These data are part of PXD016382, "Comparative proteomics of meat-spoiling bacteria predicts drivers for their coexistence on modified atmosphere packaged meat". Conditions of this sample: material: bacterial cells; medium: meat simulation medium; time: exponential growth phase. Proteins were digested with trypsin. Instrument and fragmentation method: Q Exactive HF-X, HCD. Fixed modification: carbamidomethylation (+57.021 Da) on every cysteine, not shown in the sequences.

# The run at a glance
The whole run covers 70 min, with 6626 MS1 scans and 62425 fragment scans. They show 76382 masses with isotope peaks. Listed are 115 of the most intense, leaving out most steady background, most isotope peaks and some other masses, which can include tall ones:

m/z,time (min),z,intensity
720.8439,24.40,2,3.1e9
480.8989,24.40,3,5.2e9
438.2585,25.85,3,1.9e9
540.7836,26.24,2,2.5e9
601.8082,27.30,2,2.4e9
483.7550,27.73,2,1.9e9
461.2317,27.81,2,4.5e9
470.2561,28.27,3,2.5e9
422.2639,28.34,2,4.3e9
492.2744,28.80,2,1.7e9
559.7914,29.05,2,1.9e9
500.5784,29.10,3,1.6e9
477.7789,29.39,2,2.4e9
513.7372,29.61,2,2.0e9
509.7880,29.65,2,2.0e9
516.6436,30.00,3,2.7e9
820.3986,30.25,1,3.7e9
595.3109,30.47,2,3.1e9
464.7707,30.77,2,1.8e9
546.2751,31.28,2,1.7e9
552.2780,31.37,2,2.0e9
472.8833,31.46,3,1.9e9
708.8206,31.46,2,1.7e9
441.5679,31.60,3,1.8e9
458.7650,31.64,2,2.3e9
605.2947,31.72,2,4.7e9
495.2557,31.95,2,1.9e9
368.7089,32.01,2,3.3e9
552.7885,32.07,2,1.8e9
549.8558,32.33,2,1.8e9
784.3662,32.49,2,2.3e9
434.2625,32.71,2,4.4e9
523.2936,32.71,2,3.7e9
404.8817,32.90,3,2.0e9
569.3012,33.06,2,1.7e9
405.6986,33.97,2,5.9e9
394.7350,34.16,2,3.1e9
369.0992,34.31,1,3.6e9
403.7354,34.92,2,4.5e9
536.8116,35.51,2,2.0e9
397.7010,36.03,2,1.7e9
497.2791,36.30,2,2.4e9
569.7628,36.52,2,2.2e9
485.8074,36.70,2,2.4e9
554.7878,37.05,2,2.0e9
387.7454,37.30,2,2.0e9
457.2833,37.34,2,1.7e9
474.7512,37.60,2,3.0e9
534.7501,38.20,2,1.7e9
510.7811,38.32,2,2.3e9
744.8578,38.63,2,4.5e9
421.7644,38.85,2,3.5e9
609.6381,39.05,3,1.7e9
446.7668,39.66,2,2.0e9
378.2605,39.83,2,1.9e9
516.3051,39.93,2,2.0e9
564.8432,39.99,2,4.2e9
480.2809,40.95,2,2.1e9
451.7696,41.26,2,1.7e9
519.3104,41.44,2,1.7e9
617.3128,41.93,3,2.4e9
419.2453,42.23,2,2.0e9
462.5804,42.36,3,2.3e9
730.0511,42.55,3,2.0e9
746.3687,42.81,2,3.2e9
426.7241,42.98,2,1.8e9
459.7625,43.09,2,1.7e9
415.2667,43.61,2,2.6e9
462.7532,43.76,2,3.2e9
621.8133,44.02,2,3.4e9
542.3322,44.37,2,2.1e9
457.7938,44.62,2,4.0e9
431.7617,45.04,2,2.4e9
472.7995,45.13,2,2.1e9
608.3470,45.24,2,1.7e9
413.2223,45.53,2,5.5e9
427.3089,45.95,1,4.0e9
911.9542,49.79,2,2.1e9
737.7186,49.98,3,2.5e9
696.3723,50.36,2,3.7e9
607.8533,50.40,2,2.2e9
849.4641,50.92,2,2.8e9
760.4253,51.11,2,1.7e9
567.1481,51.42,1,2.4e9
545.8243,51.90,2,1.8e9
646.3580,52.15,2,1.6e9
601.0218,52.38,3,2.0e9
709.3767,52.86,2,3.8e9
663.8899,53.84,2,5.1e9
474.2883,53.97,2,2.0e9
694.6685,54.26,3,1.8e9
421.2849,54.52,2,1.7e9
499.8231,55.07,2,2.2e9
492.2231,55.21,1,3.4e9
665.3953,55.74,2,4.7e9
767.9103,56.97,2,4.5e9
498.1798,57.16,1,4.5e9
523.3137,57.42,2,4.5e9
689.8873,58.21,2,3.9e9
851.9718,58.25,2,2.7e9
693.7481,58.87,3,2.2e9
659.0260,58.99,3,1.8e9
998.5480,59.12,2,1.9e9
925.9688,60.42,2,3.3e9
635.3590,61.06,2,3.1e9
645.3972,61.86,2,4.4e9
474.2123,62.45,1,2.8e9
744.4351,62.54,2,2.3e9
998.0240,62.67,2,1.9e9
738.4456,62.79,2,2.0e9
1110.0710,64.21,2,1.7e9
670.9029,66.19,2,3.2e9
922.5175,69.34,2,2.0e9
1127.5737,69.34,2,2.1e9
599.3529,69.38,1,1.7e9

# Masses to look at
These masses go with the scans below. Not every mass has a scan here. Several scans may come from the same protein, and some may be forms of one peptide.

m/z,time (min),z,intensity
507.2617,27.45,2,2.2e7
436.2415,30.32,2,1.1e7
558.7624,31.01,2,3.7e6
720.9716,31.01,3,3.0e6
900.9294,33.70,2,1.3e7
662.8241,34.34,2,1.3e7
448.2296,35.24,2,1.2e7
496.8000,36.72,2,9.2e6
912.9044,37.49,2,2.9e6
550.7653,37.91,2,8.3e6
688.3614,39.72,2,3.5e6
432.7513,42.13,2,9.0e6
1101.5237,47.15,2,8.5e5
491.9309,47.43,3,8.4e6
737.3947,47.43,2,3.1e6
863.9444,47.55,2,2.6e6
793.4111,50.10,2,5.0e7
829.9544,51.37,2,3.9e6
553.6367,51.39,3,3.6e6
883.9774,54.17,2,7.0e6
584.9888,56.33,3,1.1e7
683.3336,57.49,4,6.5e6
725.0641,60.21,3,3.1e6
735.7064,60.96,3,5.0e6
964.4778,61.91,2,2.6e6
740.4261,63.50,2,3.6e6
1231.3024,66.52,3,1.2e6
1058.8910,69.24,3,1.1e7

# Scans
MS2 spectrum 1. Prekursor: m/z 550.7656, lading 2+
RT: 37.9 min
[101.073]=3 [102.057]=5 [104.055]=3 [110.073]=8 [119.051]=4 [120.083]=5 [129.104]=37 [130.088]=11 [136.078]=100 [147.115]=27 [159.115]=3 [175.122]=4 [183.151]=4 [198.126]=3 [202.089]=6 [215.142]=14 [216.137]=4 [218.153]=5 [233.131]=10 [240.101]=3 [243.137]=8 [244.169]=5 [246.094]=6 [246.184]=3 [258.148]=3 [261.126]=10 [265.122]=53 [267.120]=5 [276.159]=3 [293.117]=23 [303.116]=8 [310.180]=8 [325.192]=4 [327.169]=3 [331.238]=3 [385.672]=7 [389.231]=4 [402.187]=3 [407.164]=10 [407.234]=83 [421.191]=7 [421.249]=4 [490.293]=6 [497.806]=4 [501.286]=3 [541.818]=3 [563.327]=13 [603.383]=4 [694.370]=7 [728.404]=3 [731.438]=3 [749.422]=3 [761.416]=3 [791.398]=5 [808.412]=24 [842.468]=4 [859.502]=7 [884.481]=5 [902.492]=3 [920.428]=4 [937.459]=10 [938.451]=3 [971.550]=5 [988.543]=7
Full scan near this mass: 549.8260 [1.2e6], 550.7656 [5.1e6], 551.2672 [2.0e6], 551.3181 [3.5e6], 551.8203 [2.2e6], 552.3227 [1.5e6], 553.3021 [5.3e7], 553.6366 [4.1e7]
Possible peptides:
* YENMGVPYK, 0.99
Protein: Acyl-CoA dehydratase activase-related protein (RAK27_08975, A0AAW9JT65)
Labelled peaks:
ion	m/z
immonium E	102.057
immonium M	104.055
y1-H2O	129.104
y1-NH3	130.088
immonium Y	136.078
y1	147.115
PY-CO internal	233.131
NM internal	246.094
PY internal	261.126
a2	265.122
b2	293.117
NMG internal	303.116
y2	310.180
NMGV internal	402.187
b3	407.164
y3	407.234
y5	563.327
y6	694.370
y7	808.412
y8-NH3	920.428
y8	937.459

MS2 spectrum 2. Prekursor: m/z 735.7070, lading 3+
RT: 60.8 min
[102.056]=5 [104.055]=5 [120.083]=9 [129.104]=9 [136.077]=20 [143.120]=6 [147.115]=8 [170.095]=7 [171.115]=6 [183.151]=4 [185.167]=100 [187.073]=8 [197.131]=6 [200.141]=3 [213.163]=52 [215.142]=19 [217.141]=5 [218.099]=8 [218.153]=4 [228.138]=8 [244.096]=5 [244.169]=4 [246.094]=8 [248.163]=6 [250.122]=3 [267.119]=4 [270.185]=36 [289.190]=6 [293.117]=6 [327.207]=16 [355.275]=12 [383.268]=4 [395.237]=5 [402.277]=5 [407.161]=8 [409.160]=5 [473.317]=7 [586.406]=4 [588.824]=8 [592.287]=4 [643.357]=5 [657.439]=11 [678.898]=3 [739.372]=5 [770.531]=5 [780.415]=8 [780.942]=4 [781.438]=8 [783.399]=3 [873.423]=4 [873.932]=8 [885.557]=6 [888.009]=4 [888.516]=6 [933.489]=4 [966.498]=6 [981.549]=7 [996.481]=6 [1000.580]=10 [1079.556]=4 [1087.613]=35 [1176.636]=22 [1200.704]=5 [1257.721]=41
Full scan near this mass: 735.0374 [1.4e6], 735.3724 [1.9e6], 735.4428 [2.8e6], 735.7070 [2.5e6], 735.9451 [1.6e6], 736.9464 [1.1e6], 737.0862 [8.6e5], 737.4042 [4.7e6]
Possible peptides:
* VLNMYENYPLWHTFFTK with an M+2 precursor, 0.95
Protein: Acyl-CoA dehydratase activase-related protein (RAK27_08975, A0AAW9JT65)
Labelled peaks:
ion	m/z
immonium E	102.056
immonium M	104.055
immonium F	120.083
y1-H2O	129.104
immonium Y	136.077
y1	147.115
a2	185.167
LN-CO internal	200.141
b2	213.163
NM-CO internal	218.099
LN internal	228.138
EN internal	244.096
NM internal	246.094
y2	248.163
YE internal	293.117
b3	327.207
y3	395.237
YEN internal	407.161
NMY internal	409.160
y9^2	588.824
y5	643.357
y6	780.415
y7	966.498
y9	1176.636

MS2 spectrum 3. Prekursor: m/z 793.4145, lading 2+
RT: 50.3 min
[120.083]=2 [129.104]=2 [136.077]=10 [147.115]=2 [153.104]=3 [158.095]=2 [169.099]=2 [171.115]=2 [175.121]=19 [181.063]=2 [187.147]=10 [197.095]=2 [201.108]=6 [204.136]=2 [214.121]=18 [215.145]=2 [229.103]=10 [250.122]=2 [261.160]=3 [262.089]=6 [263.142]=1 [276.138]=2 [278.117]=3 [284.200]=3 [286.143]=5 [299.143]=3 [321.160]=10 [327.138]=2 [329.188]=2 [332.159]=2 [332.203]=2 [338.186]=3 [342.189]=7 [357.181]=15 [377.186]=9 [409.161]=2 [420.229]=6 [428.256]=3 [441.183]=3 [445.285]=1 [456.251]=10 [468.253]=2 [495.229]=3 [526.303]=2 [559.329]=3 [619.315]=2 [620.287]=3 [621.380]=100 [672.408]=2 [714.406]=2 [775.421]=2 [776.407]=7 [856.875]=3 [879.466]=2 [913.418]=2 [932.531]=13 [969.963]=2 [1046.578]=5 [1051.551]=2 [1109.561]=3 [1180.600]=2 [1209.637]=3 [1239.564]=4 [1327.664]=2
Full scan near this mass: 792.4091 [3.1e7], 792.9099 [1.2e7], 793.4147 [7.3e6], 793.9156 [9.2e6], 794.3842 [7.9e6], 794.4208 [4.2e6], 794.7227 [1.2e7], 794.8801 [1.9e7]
Possible peptides:
* VNYYNPYLNLANK, 0.99
Protein: Acyl-CoA dehydratase activase-related protein (RAK27_08975, A0AAW9JT65)
Labelled peaks:
ion	m/z
y1-H2O	129.104
immonium Y	136.077
y1	147.115
b2-NH3	197.095
b2	214.121
y2	261.160
b3	377.186
y4-NH3	428.256
NYY internal	441.183
y4	445.285
y5	559.329
y6	672.408
y8	932.531
y9	1046.578
y10	1209.637

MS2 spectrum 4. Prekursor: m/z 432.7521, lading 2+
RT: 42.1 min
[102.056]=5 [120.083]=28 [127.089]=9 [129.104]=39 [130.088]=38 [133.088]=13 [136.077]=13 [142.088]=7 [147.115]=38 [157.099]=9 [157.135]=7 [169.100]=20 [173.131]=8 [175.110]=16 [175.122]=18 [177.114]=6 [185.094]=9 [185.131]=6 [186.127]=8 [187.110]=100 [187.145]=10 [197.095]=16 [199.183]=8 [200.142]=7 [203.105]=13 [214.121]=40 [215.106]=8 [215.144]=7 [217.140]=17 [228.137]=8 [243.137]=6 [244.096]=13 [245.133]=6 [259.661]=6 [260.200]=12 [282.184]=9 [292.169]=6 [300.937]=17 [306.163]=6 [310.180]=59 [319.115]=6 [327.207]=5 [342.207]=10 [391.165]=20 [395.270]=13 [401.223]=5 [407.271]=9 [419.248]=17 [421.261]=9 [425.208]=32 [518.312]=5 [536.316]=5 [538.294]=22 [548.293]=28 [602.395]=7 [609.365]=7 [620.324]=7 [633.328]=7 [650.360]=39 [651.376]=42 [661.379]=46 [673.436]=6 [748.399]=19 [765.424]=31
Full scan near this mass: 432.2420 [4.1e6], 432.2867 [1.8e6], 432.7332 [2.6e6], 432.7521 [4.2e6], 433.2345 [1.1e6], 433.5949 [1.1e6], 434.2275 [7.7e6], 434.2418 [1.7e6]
Possible peptides:
* VNLIDYK, 0.99
Protein: Acyl-CoA dehydratase activase-related protein (RAK27_08975, A0AAW9JT65)
Labelled peaks:
ion	m/z
y1-H2O	129.104
y1-NH3	130.088
immonium Y	136.077
y1	147.115
a2	186.127
b2-NH3	197.095
b2	214.121
y2-H2O	292.169
y2	310.180
b3	327.207
LID internal	342.207
y3	425.208
y4	538.294
y5	651.376
y6-NH3	748.399
y6	765.424

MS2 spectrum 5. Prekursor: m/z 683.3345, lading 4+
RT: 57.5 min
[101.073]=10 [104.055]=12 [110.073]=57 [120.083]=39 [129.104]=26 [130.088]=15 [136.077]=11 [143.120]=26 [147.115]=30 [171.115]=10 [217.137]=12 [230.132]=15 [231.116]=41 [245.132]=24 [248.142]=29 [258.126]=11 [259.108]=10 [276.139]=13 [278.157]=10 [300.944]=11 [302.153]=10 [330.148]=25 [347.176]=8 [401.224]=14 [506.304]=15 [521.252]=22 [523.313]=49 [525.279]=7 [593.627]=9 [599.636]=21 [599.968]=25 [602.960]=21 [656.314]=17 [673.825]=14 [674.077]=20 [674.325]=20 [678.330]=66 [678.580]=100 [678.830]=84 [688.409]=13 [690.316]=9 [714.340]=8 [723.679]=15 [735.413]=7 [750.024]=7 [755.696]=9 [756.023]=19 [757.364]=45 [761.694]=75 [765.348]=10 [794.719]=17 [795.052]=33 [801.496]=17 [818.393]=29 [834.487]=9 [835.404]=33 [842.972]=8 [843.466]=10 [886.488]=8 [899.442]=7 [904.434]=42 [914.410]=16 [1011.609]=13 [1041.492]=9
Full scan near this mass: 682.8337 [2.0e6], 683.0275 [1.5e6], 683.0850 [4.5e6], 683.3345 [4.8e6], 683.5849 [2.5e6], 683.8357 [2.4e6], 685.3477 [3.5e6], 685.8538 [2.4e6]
Possible peptides: no reliable match

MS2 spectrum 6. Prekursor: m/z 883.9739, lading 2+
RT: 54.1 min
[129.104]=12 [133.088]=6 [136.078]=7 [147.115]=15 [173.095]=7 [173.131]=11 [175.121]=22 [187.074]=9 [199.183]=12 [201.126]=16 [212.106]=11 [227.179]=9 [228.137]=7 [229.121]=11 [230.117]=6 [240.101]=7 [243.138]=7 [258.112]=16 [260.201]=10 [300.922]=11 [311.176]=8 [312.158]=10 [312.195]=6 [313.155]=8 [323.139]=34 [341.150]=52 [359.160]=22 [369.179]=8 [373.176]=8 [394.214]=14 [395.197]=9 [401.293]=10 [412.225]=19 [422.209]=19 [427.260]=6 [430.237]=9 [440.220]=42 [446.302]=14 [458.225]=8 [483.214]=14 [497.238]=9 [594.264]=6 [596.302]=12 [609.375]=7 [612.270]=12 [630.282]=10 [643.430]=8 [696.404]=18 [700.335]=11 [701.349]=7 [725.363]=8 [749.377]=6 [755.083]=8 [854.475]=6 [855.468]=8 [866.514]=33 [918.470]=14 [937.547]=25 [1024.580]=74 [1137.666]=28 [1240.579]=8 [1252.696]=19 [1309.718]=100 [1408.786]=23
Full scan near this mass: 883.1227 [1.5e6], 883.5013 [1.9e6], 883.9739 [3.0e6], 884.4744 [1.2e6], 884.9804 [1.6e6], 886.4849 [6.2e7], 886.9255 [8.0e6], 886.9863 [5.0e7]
Possible peptides:
* EGATVGDISAGLSYSVIK, 0.99
Protein: Acyl-CoA dehydratase activase-related protein (RAK27_08975, A0AAW9JT65)
Labelled peaks:
ion	m/z
y1-H2O	129.104
immonium Y	136.078
y1	147.115
AT internal	173.095
TV-CO internal	173.131
b2	187.074
TV internal	201.126
DI internal	229.121
a3	230.117
b3-H2O	240.101
b3	258.112
y2	260.201
b4-H2O	341.150
b4	359.160
TVGD internal	373.176
b5-H2O	440.220
y4	446.302
b6-H2O	497.238
b7-H2O	612.270
b7	630.282
y6	696.404
b8-H2O	725.363
y8	866.514
y9	937.547
y10	1024.580
y11	1137.666
y12	1252.696
y13	1309.718
y14	1408.786

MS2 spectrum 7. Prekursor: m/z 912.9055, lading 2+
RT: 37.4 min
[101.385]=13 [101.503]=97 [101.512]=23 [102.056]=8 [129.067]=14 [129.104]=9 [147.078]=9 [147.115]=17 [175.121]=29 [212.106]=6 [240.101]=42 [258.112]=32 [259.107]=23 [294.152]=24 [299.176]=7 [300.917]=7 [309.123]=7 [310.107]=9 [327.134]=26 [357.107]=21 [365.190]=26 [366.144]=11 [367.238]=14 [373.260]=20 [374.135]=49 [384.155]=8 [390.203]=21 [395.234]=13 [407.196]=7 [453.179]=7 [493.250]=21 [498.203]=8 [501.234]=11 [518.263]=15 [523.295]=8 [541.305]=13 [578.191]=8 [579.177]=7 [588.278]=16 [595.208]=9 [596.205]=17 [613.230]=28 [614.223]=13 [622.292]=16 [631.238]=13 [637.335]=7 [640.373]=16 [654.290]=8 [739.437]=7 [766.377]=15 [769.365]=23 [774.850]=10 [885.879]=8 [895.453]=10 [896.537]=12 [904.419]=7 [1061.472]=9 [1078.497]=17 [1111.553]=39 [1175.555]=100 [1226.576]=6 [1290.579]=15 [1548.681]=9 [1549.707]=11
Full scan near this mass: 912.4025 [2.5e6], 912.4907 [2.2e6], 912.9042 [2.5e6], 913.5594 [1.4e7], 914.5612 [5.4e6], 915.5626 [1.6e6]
Possible peptides: no confident match

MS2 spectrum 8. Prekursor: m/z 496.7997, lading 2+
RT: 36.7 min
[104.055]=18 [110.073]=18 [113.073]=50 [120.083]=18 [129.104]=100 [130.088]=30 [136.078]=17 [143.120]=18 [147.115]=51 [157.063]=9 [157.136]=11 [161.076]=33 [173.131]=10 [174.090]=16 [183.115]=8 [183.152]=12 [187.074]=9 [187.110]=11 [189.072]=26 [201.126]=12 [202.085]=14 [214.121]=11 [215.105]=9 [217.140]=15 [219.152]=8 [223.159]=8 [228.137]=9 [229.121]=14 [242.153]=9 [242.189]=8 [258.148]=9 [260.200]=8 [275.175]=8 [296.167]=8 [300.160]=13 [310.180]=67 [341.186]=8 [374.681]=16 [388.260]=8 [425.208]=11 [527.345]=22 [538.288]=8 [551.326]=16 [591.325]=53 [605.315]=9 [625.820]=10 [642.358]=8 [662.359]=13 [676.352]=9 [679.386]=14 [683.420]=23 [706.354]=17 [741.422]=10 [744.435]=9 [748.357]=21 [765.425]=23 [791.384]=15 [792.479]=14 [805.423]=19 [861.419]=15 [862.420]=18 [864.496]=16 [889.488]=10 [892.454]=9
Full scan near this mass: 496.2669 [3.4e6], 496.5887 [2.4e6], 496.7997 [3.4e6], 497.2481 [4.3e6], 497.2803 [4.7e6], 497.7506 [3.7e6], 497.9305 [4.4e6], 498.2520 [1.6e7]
Compared with scan 4, the neutral mass is about 128.10 Da heavier. The peaks in common include that scan's y1, y2, y3 and y6.
Possible peptides:
* KVNLIDYK, 0.99
Protein: Acyl-CoA dehydratase activase-related protein (RAK27_08975, A0AAW9JT65)
Labelled peaks:
ion	m/z
y1-H2O	129.104
y1-NH3	130.088
immonium Y	136.078
y1	147.115
b4-H2O^2	219.152
y2	310.180
y3	425.208
b6	683.420
y6	765.425
y7	864.496

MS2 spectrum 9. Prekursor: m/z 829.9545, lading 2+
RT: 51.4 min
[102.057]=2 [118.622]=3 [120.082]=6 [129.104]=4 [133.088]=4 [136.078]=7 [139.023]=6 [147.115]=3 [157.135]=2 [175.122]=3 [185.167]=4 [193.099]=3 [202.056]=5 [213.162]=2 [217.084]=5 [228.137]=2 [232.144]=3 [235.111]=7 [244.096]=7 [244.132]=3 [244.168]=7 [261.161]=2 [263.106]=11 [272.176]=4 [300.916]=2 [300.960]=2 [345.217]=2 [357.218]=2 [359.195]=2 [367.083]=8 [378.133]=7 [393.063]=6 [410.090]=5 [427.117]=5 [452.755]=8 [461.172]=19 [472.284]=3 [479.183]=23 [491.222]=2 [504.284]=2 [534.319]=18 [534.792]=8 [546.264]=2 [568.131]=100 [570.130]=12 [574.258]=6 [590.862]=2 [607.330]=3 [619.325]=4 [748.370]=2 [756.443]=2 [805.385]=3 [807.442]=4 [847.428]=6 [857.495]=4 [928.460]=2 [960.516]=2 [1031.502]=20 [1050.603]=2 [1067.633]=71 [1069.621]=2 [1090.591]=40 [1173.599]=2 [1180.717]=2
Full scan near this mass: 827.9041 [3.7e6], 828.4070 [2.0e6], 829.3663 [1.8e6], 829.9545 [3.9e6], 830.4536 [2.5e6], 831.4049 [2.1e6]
Possible peptides:
* DFDTIPLTNEIKPR, 0.99
Protein: Acyl-CoA dehydratase activase-related protein (RAK27_08975, A0AAW9JT65)
Labelled peaks:
ion	m/z
immonium E	102.057
immonium F	120.082
y1	175.122
a2	235.111
b2	263.106
y2	272.176
b3	378.133
b4-H2O	461.172
b4	479.183
y9^2	534.319
b5-H2O	574.258
y10^2	590.862
y6	756.443
y7	857.495
y9-NH3	1050.603
y9	1067.633
y10	1180.717

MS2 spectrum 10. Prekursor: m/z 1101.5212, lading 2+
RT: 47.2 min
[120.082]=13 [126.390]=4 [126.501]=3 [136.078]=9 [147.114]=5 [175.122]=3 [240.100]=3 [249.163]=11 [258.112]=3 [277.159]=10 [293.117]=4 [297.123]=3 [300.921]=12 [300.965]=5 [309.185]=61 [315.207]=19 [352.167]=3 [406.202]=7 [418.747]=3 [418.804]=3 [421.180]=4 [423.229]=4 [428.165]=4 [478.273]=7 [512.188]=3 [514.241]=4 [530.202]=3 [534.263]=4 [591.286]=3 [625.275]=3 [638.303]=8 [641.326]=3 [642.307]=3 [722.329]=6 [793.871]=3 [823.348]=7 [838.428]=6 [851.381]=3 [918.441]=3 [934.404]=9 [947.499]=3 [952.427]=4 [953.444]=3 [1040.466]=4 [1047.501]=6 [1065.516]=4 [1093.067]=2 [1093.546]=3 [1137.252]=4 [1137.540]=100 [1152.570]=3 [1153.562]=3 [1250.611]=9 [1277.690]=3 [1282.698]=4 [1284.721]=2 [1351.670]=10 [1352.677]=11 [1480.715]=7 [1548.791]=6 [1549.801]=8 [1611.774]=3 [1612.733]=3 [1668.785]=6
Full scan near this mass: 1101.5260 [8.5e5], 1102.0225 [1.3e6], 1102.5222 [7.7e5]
Possible peptides:
* LYEQGMETIPSDTVCYPAK, 0.99
Protein: Acyl-CoA dehydratase activase-related protein (RAK27_08975, A0AAW9JT65)
Labelled peaks:
ion	m/z
immonium Y	136.078
y1	147.114
EQ-H2O internal	240.100
a2	249.163
EQ internal	258.112
b2	277.159
YE internal	293.117
y3	315.207
b3	406.202
YEQ internal	421.180
y4	478.273
b4	534.263
b5	591.286
y5	638.303
b6	722.329
y7	838.428
b7	851.381
b8-H2O	934.404
b8	952.427
y8	953.444
b9-H2O	1047.501
b9	1065.516
y10	1137.540
y11	1250.611
y12	1351.670
y12 iso1	1352.677
y13	1480.715
y14	1611.774
y15	1668.785

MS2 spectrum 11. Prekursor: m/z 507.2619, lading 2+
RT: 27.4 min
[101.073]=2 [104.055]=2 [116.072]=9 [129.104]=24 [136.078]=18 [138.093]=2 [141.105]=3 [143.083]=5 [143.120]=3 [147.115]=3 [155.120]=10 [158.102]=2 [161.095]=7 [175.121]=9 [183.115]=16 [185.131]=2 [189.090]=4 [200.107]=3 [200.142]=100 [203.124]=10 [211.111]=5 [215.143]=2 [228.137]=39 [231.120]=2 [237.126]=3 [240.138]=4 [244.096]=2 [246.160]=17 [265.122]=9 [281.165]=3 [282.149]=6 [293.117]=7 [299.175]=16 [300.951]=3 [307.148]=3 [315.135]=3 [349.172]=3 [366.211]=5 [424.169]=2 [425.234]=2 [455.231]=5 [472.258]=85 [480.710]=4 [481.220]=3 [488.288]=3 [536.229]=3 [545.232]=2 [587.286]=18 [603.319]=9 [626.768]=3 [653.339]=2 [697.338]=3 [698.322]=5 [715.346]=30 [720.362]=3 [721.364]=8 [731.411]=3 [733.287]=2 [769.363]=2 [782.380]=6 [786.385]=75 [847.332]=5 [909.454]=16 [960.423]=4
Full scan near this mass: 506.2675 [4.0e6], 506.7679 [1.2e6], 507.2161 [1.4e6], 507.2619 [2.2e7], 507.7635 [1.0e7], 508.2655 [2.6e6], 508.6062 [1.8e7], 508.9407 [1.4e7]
Possible peptides:
* NLAQDPEAR, 0.99
Protein: Acyl-CoA dehydratase activase-related protein (RAK27_08975, A0AAW9JT65)
Labelled peaks:
ion	m/z
immonium Q	101.073
y1	175.121
LA internal	185.131
AQ internal	200.107
a2	200.142
b2-NH3	211.111
b2	228.137
QD internal	244.096
y2	246.160
b3-H2O	281.165
b3-NH3	282.149
b3	299.175
AQD internal	315.135
y6-H2O^2	349.172
y4-NH3	455.231
y4	472.258
y5	587.286
y6-H2O	697.338
y6-NH3	698.322
y6	715.346
y7-NH3	769.363
y7	786.385

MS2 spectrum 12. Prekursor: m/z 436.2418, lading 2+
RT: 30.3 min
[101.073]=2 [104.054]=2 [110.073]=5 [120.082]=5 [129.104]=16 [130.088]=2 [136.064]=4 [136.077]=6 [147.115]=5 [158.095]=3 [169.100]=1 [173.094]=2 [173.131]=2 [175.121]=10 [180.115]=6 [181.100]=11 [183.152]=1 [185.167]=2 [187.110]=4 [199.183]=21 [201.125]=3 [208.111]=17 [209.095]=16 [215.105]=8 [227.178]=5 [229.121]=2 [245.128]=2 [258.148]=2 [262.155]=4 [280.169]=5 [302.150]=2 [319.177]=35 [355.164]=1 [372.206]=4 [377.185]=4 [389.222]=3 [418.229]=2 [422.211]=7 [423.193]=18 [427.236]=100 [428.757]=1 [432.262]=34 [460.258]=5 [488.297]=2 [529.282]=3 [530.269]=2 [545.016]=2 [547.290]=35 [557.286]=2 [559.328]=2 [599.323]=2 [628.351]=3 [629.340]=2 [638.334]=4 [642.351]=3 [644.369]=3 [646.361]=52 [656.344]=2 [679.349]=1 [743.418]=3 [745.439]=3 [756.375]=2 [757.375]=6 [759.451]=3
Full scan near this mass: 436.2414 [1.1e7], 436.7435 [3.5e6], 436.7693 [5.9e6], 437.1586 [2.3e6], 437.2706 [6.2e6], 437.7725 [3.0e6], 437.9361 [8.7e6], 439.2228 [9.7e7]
Possible peptides:
* QPVDLGSR, 0.99
Protein: Acyl-CoA dehydratase activase-related protein (RAK27_08975, A0AAW9JT65)
Labelled peaks:
ion	m/z
a1	101.073
y1-NH3	158.095
y1	175.121
VD-CO internal	187.110
DL-CO internal	201.125
b2-H2O	208.111
b2-NH3	209.095
VD internal	215.105
DL internal	229.121
y2-NH3	245.128
LGS internal	258.148
y2	262.155
y3-NH3	302.150
y3	319.177
b4-H2O	422.211
b4-NH3	423.193
p-H2O^2	427.236
y4	432.262
y5-H2O	529.282
y5-NH3	530.269
y5	547.290
y6-H2O	628.351
y6-NH3	629.340
y6	646.361
b7-H2O	679.349
y7	743.418

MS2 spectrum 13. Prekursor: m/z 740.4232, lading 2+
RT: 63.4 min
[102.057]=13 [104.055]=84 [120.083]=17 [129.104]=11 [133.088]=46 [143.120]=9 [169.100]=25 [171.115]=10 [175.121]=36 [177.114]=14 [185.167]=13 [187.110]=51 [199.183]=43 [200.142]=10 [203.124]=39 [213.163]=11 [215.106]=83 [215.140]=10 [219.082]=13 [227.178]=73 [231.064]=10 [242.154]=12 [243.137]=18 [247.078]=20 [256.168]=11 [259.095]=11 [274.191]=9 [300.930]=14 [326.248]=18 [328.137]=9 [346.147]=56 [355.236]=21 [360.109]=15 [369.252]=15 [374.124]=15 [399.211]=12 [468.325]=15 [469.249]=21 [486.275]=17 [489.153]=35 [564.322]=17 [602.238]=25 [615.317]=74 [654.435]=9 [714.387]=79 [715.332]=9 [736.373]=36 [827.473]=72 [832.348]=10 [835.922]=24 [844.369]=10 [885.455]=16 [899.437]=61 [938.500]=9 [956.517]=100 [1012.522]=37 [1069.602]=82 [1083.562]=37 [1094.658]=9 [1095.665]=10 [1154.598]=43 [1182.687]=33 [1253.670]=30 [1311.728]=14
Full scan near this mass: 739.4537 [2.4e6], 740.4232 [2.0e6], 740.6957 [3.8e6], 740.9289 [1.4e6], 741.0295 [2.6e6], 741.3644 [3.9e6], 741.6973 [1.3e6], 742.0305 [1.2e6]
Possible peptides:
* ILVAAIYGDLFER, 0.50
* ILVAALYGDLFER, 0.50
Protein: Acyl-CoA dehydratase activase-related protein (RAK27_08975, A0AAW9JT65)
Labelled peaks for the first candidate:
ion	m/z
immonium E	102.057
immonium F	120.083
y1	175.121
a2	199.183
b2	227.178
VAA internal	242.154
AAI internal	256.168
b3	326.248
LVAA internal	355.236
b5	468.325
y4	564.322
y6	736.373
y7	899.437
y8	1012.522
y9	1083.562
y10	1154.598
y11	1253.670

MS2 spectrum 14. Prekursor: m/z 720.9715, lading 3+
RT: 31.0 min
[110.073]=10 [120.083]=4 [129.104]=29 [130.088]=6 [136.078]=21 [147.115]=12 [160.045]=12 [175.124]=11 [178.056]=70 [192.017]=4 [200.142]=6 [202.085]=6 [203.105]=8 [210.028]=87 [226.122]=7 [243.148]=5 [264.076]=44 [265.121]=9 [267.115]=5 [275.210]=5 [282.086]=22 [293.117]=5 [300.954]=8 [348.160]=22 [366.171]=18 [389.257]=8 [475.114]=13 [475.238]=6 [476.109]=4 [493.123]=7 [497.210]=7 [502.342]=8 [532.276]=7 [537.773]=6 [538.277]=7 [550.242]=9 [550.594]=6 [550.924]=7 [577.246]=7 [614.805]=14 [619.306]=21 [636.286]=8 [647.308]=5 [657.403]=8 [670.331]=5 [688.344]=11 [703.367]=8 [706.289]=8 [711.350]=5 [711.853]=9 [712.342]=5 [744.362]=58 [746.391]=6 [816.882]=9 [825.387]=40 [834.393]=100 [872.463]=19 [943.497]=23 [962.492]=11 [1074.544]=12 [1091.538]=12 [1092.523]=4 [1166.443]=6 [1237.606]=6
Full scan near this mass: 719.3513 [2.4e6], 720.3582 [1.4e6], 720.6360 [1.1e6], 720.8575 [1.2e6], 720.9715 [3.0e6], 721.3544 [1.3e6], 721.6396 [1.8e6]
Possible peptides: no peptide assigned

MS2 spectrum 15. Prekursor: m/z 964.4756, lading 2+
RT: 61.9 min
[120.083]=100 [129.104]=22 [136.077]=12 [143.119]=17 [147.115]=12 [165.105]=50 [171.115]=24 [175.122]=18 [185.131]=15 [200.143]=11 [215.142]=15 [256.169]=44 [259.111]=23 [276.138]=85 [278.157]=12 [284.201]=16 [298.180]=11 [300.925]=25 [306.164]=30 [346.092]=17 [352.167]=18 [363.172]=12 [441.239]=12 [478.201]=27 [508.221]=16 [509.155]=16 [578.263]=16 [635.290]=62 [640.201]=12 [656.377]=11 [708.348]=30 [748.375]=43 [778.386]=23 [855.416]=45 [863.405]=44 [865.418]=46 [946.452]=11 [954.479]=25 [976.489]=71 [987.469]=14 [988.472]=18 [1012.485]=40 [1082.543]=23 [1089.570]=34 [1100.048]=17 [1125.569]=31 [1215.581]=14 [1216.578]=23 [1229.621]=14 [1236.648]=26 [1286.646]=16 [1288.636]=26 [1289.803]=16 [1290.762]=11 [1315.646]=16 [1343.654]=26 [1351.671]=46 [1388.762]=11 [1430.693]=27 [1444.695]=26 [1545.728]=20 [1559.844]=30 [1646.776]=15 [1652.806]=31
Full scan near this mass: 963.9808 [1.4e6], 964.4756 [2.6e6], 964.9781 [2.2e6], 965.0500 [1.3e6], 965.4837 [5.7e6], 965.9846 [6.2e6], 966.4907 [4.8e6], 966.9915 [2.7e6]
Possible peptides:
* FQSDVDFILDIGGQDMK, 0.99
Protein: Acyl-CoA dehydratase activase-related protein (RAK27_08975, A0AAW9JT65)
Labelled peaks:
ion	m/z
immonium F	120.083
y1-H2O	129.104
y1	147.115
b2-NH3	259.111
b2	276.138
y2	278.157
b3	363.172
b4	478.201
y5	578.263
y6	635.290
y7	748.375
y8	863.405
y9	976.489
y10	1089.570
y11	1236.648
y12	1351.671
y15	1652.806

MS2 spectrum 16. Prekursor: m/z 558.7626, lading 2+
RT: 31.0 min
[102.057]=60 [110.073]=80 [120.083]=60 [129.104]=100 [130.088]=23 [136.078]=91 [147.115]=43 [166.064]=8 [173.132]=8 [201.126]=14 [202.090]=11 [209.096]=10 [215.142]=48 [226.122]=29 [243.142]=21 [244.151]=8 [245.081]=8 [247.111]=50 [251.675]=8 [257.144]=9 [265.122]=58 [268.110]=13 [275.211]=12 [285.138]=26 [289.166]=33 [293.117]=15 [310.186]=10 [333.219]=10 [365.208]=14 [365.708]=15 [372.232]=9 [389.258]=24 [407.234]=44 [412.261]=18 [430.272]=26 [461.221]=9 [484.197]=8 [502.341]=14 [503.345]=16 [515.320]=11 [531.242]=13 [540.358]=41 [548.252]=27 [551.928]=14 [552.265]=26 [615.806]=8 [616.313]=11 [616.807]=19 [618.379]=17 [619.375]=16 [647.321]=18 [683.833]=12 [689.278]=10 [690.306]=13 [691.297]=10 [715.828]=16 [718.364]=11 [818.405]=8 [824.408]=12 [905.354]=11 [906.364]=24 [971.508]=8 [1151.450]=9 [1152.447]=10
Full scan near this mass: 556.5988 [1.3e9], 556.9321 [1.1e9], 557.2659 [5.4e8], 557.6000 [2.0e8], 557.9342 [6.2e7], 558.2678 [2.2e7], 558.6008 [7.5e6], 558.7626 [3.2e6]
Against scan 1, this peptide measures about 15.99 Da heavier. Shared peaks include scan 1's b2, y1 and y3. Shifted by that mass: that scan's y7 to 824.408.
Possible peptides:
* YENM[+15.9949]GVPYK, 0.85
* anything else, 0.15
Protein: Acyl-CoA dehydratase activase-related protein (RAK27_08975, A0AAW9JT65)
Labelled peaks:
ion	m/z
y1-NH3	130.088
immonium Y	136.078
y1	147.115
a2	265.122
b2	293.117
y3	407.234
y7	824.408

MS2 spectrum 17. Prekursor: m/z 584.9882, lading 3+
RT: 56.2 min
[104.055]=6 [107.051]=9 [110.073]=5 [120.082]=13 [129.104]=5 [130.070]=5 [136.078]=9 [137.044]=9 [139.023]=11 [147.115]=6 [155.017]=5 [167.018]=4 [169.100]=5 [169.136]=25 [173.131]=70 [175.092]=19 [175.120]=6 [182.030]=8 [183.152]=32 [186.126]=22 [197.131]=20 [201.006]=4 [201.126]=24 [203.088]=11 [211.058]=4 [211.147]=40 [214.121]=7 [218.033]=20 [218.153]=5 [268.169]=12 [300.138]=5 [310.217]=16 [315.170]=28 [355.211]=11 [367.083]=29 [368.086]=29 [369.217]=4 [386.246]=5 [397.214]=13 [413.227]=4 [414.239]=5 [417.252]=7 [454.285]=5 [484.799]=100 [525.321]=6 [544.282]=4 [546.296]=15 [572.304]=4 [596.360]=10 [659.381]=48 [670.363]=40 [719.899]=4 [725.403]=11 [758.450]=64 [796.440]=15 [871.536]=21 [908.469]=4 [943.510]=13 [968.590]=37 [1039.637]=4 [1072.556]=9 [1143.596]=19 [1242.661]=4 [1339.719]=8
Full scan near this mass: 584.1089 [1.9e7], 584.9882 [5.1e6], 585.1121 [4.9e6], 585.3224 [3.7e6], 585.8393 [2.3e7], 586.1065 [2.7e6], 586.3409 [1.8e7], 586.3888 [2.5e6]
Possible peptides:
* SLNVPVAEFAEAAVHAK, 0.99
Protein: Acyl-CoA dehydratase activase-related protein (RAK27_08975, A0AAW9JT65)
Labelled peaks:
ion	m/z
immonium H	110.073
immonium F	120.082
y1-H2O	129.104
y1	147.115
a2	173.131
b2	201.126
y2	218.153
PVA internal	268.169
b3	315.170
y3	355.211
a4	386.246
b4-NH3	397.214
b4	414.239
y4	454.285
y5	525.321
PVAEF internal	544.282
y11^2	572.304
y6	596.360
y13^2	670.363
y14^2	719.899
y7	725.403
y8	796.440
y9	943.510
y10	1072.556
y11	1143.596
y12	1242.661
y13	1339.719
Probable co-eluting peptide: MAPLVLELER, charge 2, m/z 585.84; its peaks: y1 175.120, b2 203.088, b4 413.227, y3 417.252, y4 546.296, y5 659.381, y6 758.450, y7 871.536, y8 968.590

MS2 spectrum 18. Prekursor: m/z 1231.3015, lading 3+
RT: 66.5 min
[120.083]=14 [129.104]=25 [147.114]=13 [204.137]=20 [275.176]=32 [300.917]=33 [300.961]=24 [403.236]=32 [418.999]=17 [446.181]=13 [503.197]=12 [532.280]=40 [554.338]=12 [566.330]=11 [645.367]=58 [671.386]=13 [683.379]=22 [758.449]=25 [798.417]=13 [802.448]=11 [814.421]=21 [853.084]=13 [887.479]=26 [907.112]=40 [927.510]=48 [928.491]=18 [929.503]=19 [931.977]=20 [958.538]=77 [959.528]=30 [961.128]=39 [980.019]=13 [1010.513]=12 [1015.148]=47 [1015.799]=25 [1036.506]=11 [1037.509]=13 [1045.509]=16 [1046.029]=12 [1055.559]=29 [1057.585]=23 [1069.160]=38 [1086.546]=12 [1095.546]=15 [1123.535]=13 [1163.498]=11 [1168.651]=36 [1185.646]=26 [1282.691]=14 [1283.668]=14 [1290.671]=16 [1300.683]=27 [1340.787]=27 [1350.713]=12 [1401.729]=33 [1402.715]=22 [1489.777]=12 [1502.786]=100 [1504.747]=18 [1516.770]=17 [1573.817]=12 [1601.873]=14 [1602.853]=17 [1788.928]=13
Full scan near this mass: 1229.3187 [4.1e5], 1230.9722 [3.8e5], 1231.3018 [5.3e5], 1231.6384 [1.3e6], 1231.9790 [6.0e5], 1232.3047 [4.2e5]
Possible peptides:
* KSPQLEMIQLNSFGCGLDAVTTDQVAEILEQAGK with an M+1 precursor, 0.99
Protein: Acyl-CoA dehydratase activase-related protein (RAK27_08975, A0AAW9JT65)
Labelled peaks:
ion	m/z
immonium F	120.083
y1-H2O	129.104
y1	147.114
y2	204.137
y3	275.176
y4	403.236
y5	532.280
b5	554.338
y6	645.367
b6	683.379
y7	758.449
b7	814.421
y8	887.479
b8	927.510
y9	958.538
b19-H2O^2	1036.506
b19^2	1045.509
b9	1055.559
y10	1057.585
b20-NH3^2	1086.546
b10	1168.651
y11	1185.646
b11	1282.691
y12-NH3	1283.668
y12	1300.683
y13	1401.729
b26^2	1402.715
y14	1502.786
y28^2	1504.747
b13	1516.770
b14	1573.817
y15	1601.873

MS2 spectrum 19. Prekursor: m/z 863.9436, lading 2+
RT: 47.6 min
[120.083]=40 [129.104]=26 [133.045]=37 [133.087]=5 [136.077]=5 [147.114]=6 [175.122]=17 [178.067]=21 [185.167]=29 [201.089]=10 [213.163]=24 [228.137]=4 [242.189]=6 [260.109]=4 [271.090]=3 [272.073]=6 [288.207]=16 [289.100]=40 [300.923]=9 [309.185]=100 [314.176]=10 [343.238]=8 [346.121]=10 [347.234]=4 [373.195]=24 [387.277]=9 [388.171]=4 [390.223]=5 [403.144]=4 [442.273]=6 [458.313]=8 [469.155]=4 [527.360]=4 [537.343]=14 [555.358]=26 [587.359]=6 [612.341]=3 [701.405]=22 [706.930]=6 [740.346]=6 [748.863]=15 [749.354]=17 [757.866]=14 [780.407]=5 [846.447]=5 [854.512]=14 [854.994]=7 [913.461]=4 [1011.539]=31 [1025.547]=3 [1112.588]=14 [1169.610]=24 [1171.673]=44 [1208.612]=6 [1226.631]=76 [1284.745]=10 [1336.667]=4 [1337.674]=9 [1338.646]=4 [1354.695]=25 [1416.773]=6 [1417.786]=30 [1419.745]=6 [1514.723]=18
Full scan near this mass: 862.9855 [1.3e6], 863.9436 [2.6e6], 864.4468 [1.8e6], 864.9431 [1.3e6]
Possible peptides:
* IVCQGGTFYNEAVLR, 0.99
Protein: Acyl-CoA dehydratase activase-related protein (RAK27_08975, A0AAW9JT65)
Labelled peaks:
ion	m/z
immonium F	120.083
immonium C(cam)	133.045
immonium Y	136.077
y1	175.122
a2	185.167
EA internal	201.089
b2	213.163
VC internal	260.109
y2	288.207
CQ internal	289.100
CQG internal	346.121
b3	373.195
y3	387.277
VCQ internal	388.171
CQGG internal	403.144
y4	458.313
y5	587.359
y6	701.405
y13-H2O^2	748.863
y13-NH3^2	749.354
y13^2	757.866
y8	1011.539
y9	1112.588
y10	1169.610
y11-H2O	1208.612
y11	1226.631
y12-NH3	1337.674
y12	1354.695
y13	1514.723

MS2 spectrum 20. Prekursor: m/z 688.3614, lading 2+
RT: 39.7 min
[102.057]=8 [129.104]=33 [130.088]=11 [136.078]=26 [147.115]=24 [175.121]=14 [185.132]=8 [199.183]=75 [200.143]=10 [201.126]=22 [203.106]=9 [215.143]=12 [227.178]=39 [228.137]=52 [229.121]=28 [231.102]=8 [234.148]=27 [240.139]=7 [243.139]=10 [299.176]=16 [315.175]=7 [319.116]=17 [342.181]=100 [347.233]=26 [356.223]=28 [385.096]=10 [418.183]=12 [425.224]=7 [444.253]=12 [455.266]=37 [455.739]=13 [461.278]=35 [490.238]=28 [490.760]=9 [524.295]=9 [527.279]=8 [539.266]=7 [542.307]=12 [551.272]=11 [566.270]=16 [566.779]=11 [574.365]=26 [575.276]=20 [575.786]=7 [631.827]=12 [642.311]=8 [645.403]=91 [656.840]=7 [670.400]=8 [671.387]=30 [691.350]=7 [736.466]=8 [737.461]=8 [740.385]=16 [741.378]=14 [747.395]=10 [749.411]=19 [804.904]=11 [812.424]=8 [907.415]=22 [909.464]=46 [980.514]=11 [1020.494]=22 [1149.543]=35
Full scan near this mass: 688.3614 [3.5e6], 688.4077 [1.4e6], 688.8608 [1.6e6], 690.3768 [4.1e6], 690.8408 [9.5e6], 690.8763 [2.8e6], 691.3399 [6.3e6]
Possible peptides:
* LIELCEKPMDK, 0.98
Protein: Acyl-CoA dehydratase activase-related protein (RAK27_08975, A0AAW9JT65)
Labelled peaks:
ion	m/z
immonium E	102.057
y1-H2O	129.104
y1-NH3	130.088
y1	147.115
a2	199.183
b2	227.178
b3	356.223
CEK internal	418.183
y4	490.238
y9-H2O^2	566.270
y9^2	575.276
y7	907.415
y8	1020.494
y9	1149.543

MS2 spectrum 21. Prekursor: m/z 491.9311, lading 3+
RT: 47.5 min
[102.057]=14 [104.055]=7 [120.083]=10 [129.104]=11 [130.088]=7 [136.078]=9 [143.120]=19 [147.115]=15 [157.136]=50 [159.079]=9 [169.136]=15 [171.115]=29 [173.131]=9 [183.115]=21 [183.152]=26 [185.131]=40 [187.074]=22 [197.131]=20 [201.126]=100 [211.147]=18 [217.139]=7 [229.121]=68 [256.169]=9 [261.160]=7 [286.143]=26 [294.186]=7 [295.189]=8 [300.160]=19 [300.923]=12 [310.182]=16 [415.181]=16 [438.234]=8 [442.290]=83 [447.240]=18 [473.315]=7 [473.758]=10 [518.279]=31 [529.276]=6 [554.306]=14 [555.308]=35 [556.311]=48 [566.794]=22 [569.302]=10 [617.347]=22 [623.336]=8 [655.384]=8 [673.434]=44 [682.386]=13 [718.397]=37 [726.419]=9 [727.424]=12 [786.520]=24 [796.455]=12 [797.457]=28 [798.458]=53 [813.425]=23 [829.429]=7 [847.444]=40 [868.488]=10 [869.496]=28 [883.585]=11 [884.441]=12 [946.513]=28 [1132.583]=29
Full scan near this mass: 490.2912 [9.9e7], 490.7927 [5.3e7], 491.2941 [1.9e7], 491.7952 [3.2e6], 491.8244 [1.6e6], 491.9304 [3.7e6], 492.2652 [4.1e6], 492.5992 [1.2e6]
Possible peptides:
* IDIGEVETVAHYK, 0.99
Protein: Acyl-CoA dehydratase activase-related protein (RAK27_08975, A0AAW9JT65)
Labelled peaks:
ion	m/z
immonium E	102.057
y1-H2O	129.104
y1-NH3	130.088
immonium Y	136.078
y1	147.115
a2	201.126
b2	229.121
DIG internal	286.143
IGE internal	300.160
y2	310.182
y3	447.240
y8^2	473.758
y4	518.279
y9-H2O^2	529.276
y10^2	566.794
y5	617.347
y11^2	623.336
y6	718.397
y7-H2O	829.429
y7	847.444
y8	946.513
y10	1132.583
Probable co-eluting peptide: VPITVVIGGK, charge 2, m/z 491.82; its peaks: b2 197.131, y3 261.160, y5 473.315, y7 673.434, y8 786.520

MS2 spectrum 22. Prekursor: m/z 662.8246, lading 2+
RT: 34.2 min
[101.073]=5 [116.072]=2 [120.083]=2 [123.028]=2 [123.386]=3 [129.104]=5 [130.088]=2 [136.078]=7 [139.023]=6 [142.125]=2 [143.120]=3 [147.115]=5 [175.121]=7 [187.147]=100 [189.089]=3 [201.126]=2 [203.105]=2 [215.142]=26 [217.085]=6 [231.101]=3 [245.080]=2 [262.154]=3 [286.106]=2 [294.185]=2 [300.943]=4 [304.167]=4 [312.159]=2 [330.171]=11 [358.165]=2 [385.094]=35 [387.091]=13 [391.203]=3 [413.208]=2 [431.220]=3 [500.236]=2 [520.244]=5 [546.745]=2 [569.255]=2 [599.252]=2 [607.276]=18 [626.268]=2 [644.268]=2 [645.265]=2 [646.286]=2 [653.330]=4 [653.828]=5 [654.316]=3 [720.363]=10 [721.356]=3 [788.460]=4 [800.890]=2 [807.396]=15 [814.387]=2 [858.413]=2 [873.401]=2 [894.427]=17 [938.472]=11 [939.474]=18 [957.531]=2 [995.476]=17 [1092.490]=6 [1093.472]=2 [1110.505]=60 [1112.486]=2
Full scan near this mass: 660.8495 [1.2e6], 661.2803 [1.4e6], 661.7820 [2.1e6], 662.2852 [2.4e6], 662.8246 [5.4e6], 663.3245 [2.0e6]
Possible peptides:
* TIDTSSISSEER, 0.99
Protein: Acyl-CoA dehydratase activase-related protein (RAK27_08975, A0AAW9JT65)
Labelled peaks:
ion	m/z
y1	175.121
a2	187.147
TS internal	189.089
SI internal	201.126
b2	215.142
DT internal	217.085
y2	304.167
b3-H2O	312.159
b3	330.171
b4-H2O	413.208
b4	431.220
y4	520.244
y5	607.276
p-NH3^2	654.316
y6	720.363
y7	807.396
y8	894.427
y9	995.476
y10-H2O	1092.490
y10-NH3	1093.472
y10	1110.505

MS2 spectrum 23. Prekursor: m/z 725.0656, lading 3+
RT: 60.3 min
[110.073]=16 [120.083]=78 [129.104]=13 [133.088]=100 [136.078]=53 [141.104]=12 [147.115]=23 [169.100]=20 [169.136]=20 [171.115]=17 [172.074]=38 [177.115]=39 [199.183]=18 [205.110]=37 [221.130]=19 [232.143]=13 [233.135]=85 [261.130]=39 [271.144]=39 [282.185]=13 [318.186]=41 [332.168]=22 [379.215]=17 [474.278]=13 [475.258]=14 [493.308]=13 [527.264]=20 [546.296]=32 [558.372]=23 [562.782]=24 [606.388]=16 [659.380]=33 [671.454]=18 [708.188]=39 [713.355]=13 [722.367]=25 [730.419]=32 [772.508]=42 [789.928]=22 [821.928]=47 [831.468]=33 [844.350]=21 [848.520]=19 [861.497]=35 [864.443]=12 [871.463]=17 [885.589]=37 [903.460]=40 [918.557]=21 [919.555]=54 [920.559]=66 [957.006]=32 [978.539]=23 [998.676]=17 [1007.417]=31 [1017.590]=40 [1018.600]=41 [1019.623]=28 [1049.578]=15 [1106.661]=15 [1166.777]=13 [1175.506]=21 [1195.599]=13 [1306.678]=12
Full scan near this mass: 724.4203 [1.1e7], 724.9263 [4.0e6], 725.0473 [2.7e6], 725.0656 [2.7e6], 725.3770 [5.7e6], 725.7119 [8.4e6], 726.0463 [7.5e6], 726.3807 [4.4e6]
Possible peptides:
* FVHNDACYPAIITIGQLIK, 0.90
Protein: Acyl-CoA dehydratase activase-related protein (RAK27_08975, A0AAW9JT65)
Labelled peaks:
ion	m/z
immonium H	110.073
immonium F	120.083
y1-H2O	129.104
immonium Y	136.078
y1	147.115
y5	558.372
y6	671.454
y7	772.508
b7	844.350
y8	885.589
y9	998.676
b8	1007.417
y11	1166.777
b10	1175.506
Probable co-eluting peptide: M[+15.9949]LADIAVHDAAAFTALAEQAK, charge 3, m/z 725.04; its peaks: b2 261.130, b3 332.168, y4 475.258, y5 546.296, y6 659.380, y7 730.419, y8 831.468, y9 978.539, y10 1049.578, b12 1195.599, y13 1306.678

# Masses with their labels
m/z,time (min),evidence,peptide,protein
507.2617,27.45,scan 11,NLAQDPEAR,Acyl-CoA dehydratase activase-related protein (A0AAW9JT65)
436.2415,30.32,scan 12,QPVDLGSR,Acyl-CoA dehydratase activase-related protein (A0AAW9JT65)
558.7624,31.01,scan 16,YENM[+15.9949]GVPYK,Acyl-CoA dehydratase activase-related protein (A0AAW9JT65)
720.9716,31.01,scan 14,not assigned,-
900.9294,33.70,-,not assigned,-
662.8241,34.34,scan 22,TIDTSSISSEER,Acyl-CoA dehydratase activase-related protein (A0AAW9JT65)
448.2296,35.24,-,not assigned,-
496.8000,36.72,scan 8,KVNLIDYK,Acyl-CoA dehydratase activase-related protein (A0AAW9JT65)
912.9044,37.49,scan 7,not assigned,-
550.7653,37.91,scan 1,YENMGVPYK,Acyl-CoA dehydratase activase-related protein (A0AAW9JT65)
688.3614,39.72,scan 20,LIELCEKPMDK,Acyl-CoA dehydratase activase-related protein (A0AAW9JT65)
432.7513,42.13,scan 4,VNLIDYK,Acyl-CoA dehydratase activase-related protein (A0AAW9JT65)
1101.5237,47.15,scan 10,LYEQGMETIPSDTVCYPAK,Acyl-CoA dehydratase activase-related protein (A0AAW9JT65)
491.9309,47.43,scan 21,IDIGEVETVAHYK,Acyl-CoA dehydratase activase-related protein (A0AAW9JT65)
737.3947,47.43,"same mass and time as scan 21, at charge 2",IDIGEVETVAHYK,Acyl-CoA dehydratase activase-related protein (A0AAW9JT65)
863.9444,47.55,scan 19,IVCQGGTFYNEAVLR,Acyl-CoA dehydratase activase-related protein (A0AAW9JT65)
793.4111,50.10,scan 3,VNYYNPYLNLANK,Acyl-CoA dehydratase activase-related protein (A0AAW9JT65)
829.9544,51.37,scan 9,DFDTIPLTNEIKPR,Acyl-CoA dehydratase activase-related protein (A0AAW9JT65)
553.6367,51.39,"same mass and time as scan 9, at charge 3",DFDTIPLTNEIKPR,Acyl-CoA dehydratase activase-related protein (A0AAW9JT65)
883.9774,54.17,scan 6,EGATVGDISAGLSYSVIK,Acyl-CoA dehydratase activase-related protein (A0AAW9JT65)
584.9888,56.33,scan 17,SLNVPVAEFAEAAVHAK,Acyl-CoA dehydratase activase-related protein (A0AAW9JT65)
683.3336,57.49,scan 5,not assigned,-
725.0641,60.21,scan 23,FVHNDACYPAIITIGQLIK,Acyl-CoA dehydratase activase-related protein (A0AAW9JT65)
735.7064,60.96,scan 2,VLNMYENYPLWHTFFTK with an M+2 precursor,Acyl-CoA dehydratase activase-related protein (A0AAW9JT65)
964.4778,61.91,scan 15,FQSDVDFILDIGGQDMK,Acyl-CoA dehydratase activase-related protein (A0AAW9JT65)
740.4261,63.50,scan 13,ILVAAIYGDLFER (I or L uncertain),Acyl-CoA dehydratase activase-related protein (A0AAW9JT65)
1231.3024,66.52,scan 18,KSPQLEMIQLNSFGCGLDAVTTDQVAEILEQAGK with an M+1 precursor,Acyl-CoA dehydratase activase-related protein (A0AAW9JT65)
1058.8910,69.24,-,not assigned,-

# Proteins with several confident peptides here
- Scans 1, 2, 3, 4, 6, 8, 9, 10, 11, 12, 13, 15, 16, 17, 18, 19, 20, 21, 22 and 23: 19 peptides of Acyl-CoA dehydratase activase-related protein (RAK27_08975, A0AAW9JT65). These scans cover residues 395-407, 412-428, 460-484, 499-516, 535-549, 647-654, 679-695, 710-728, 788-800, 922-955, 992-1003, 1058-1076, 1148-1160, 1208-1221, 1271-1279, 1290-1300 and 1411-1419 of its 1426 residues.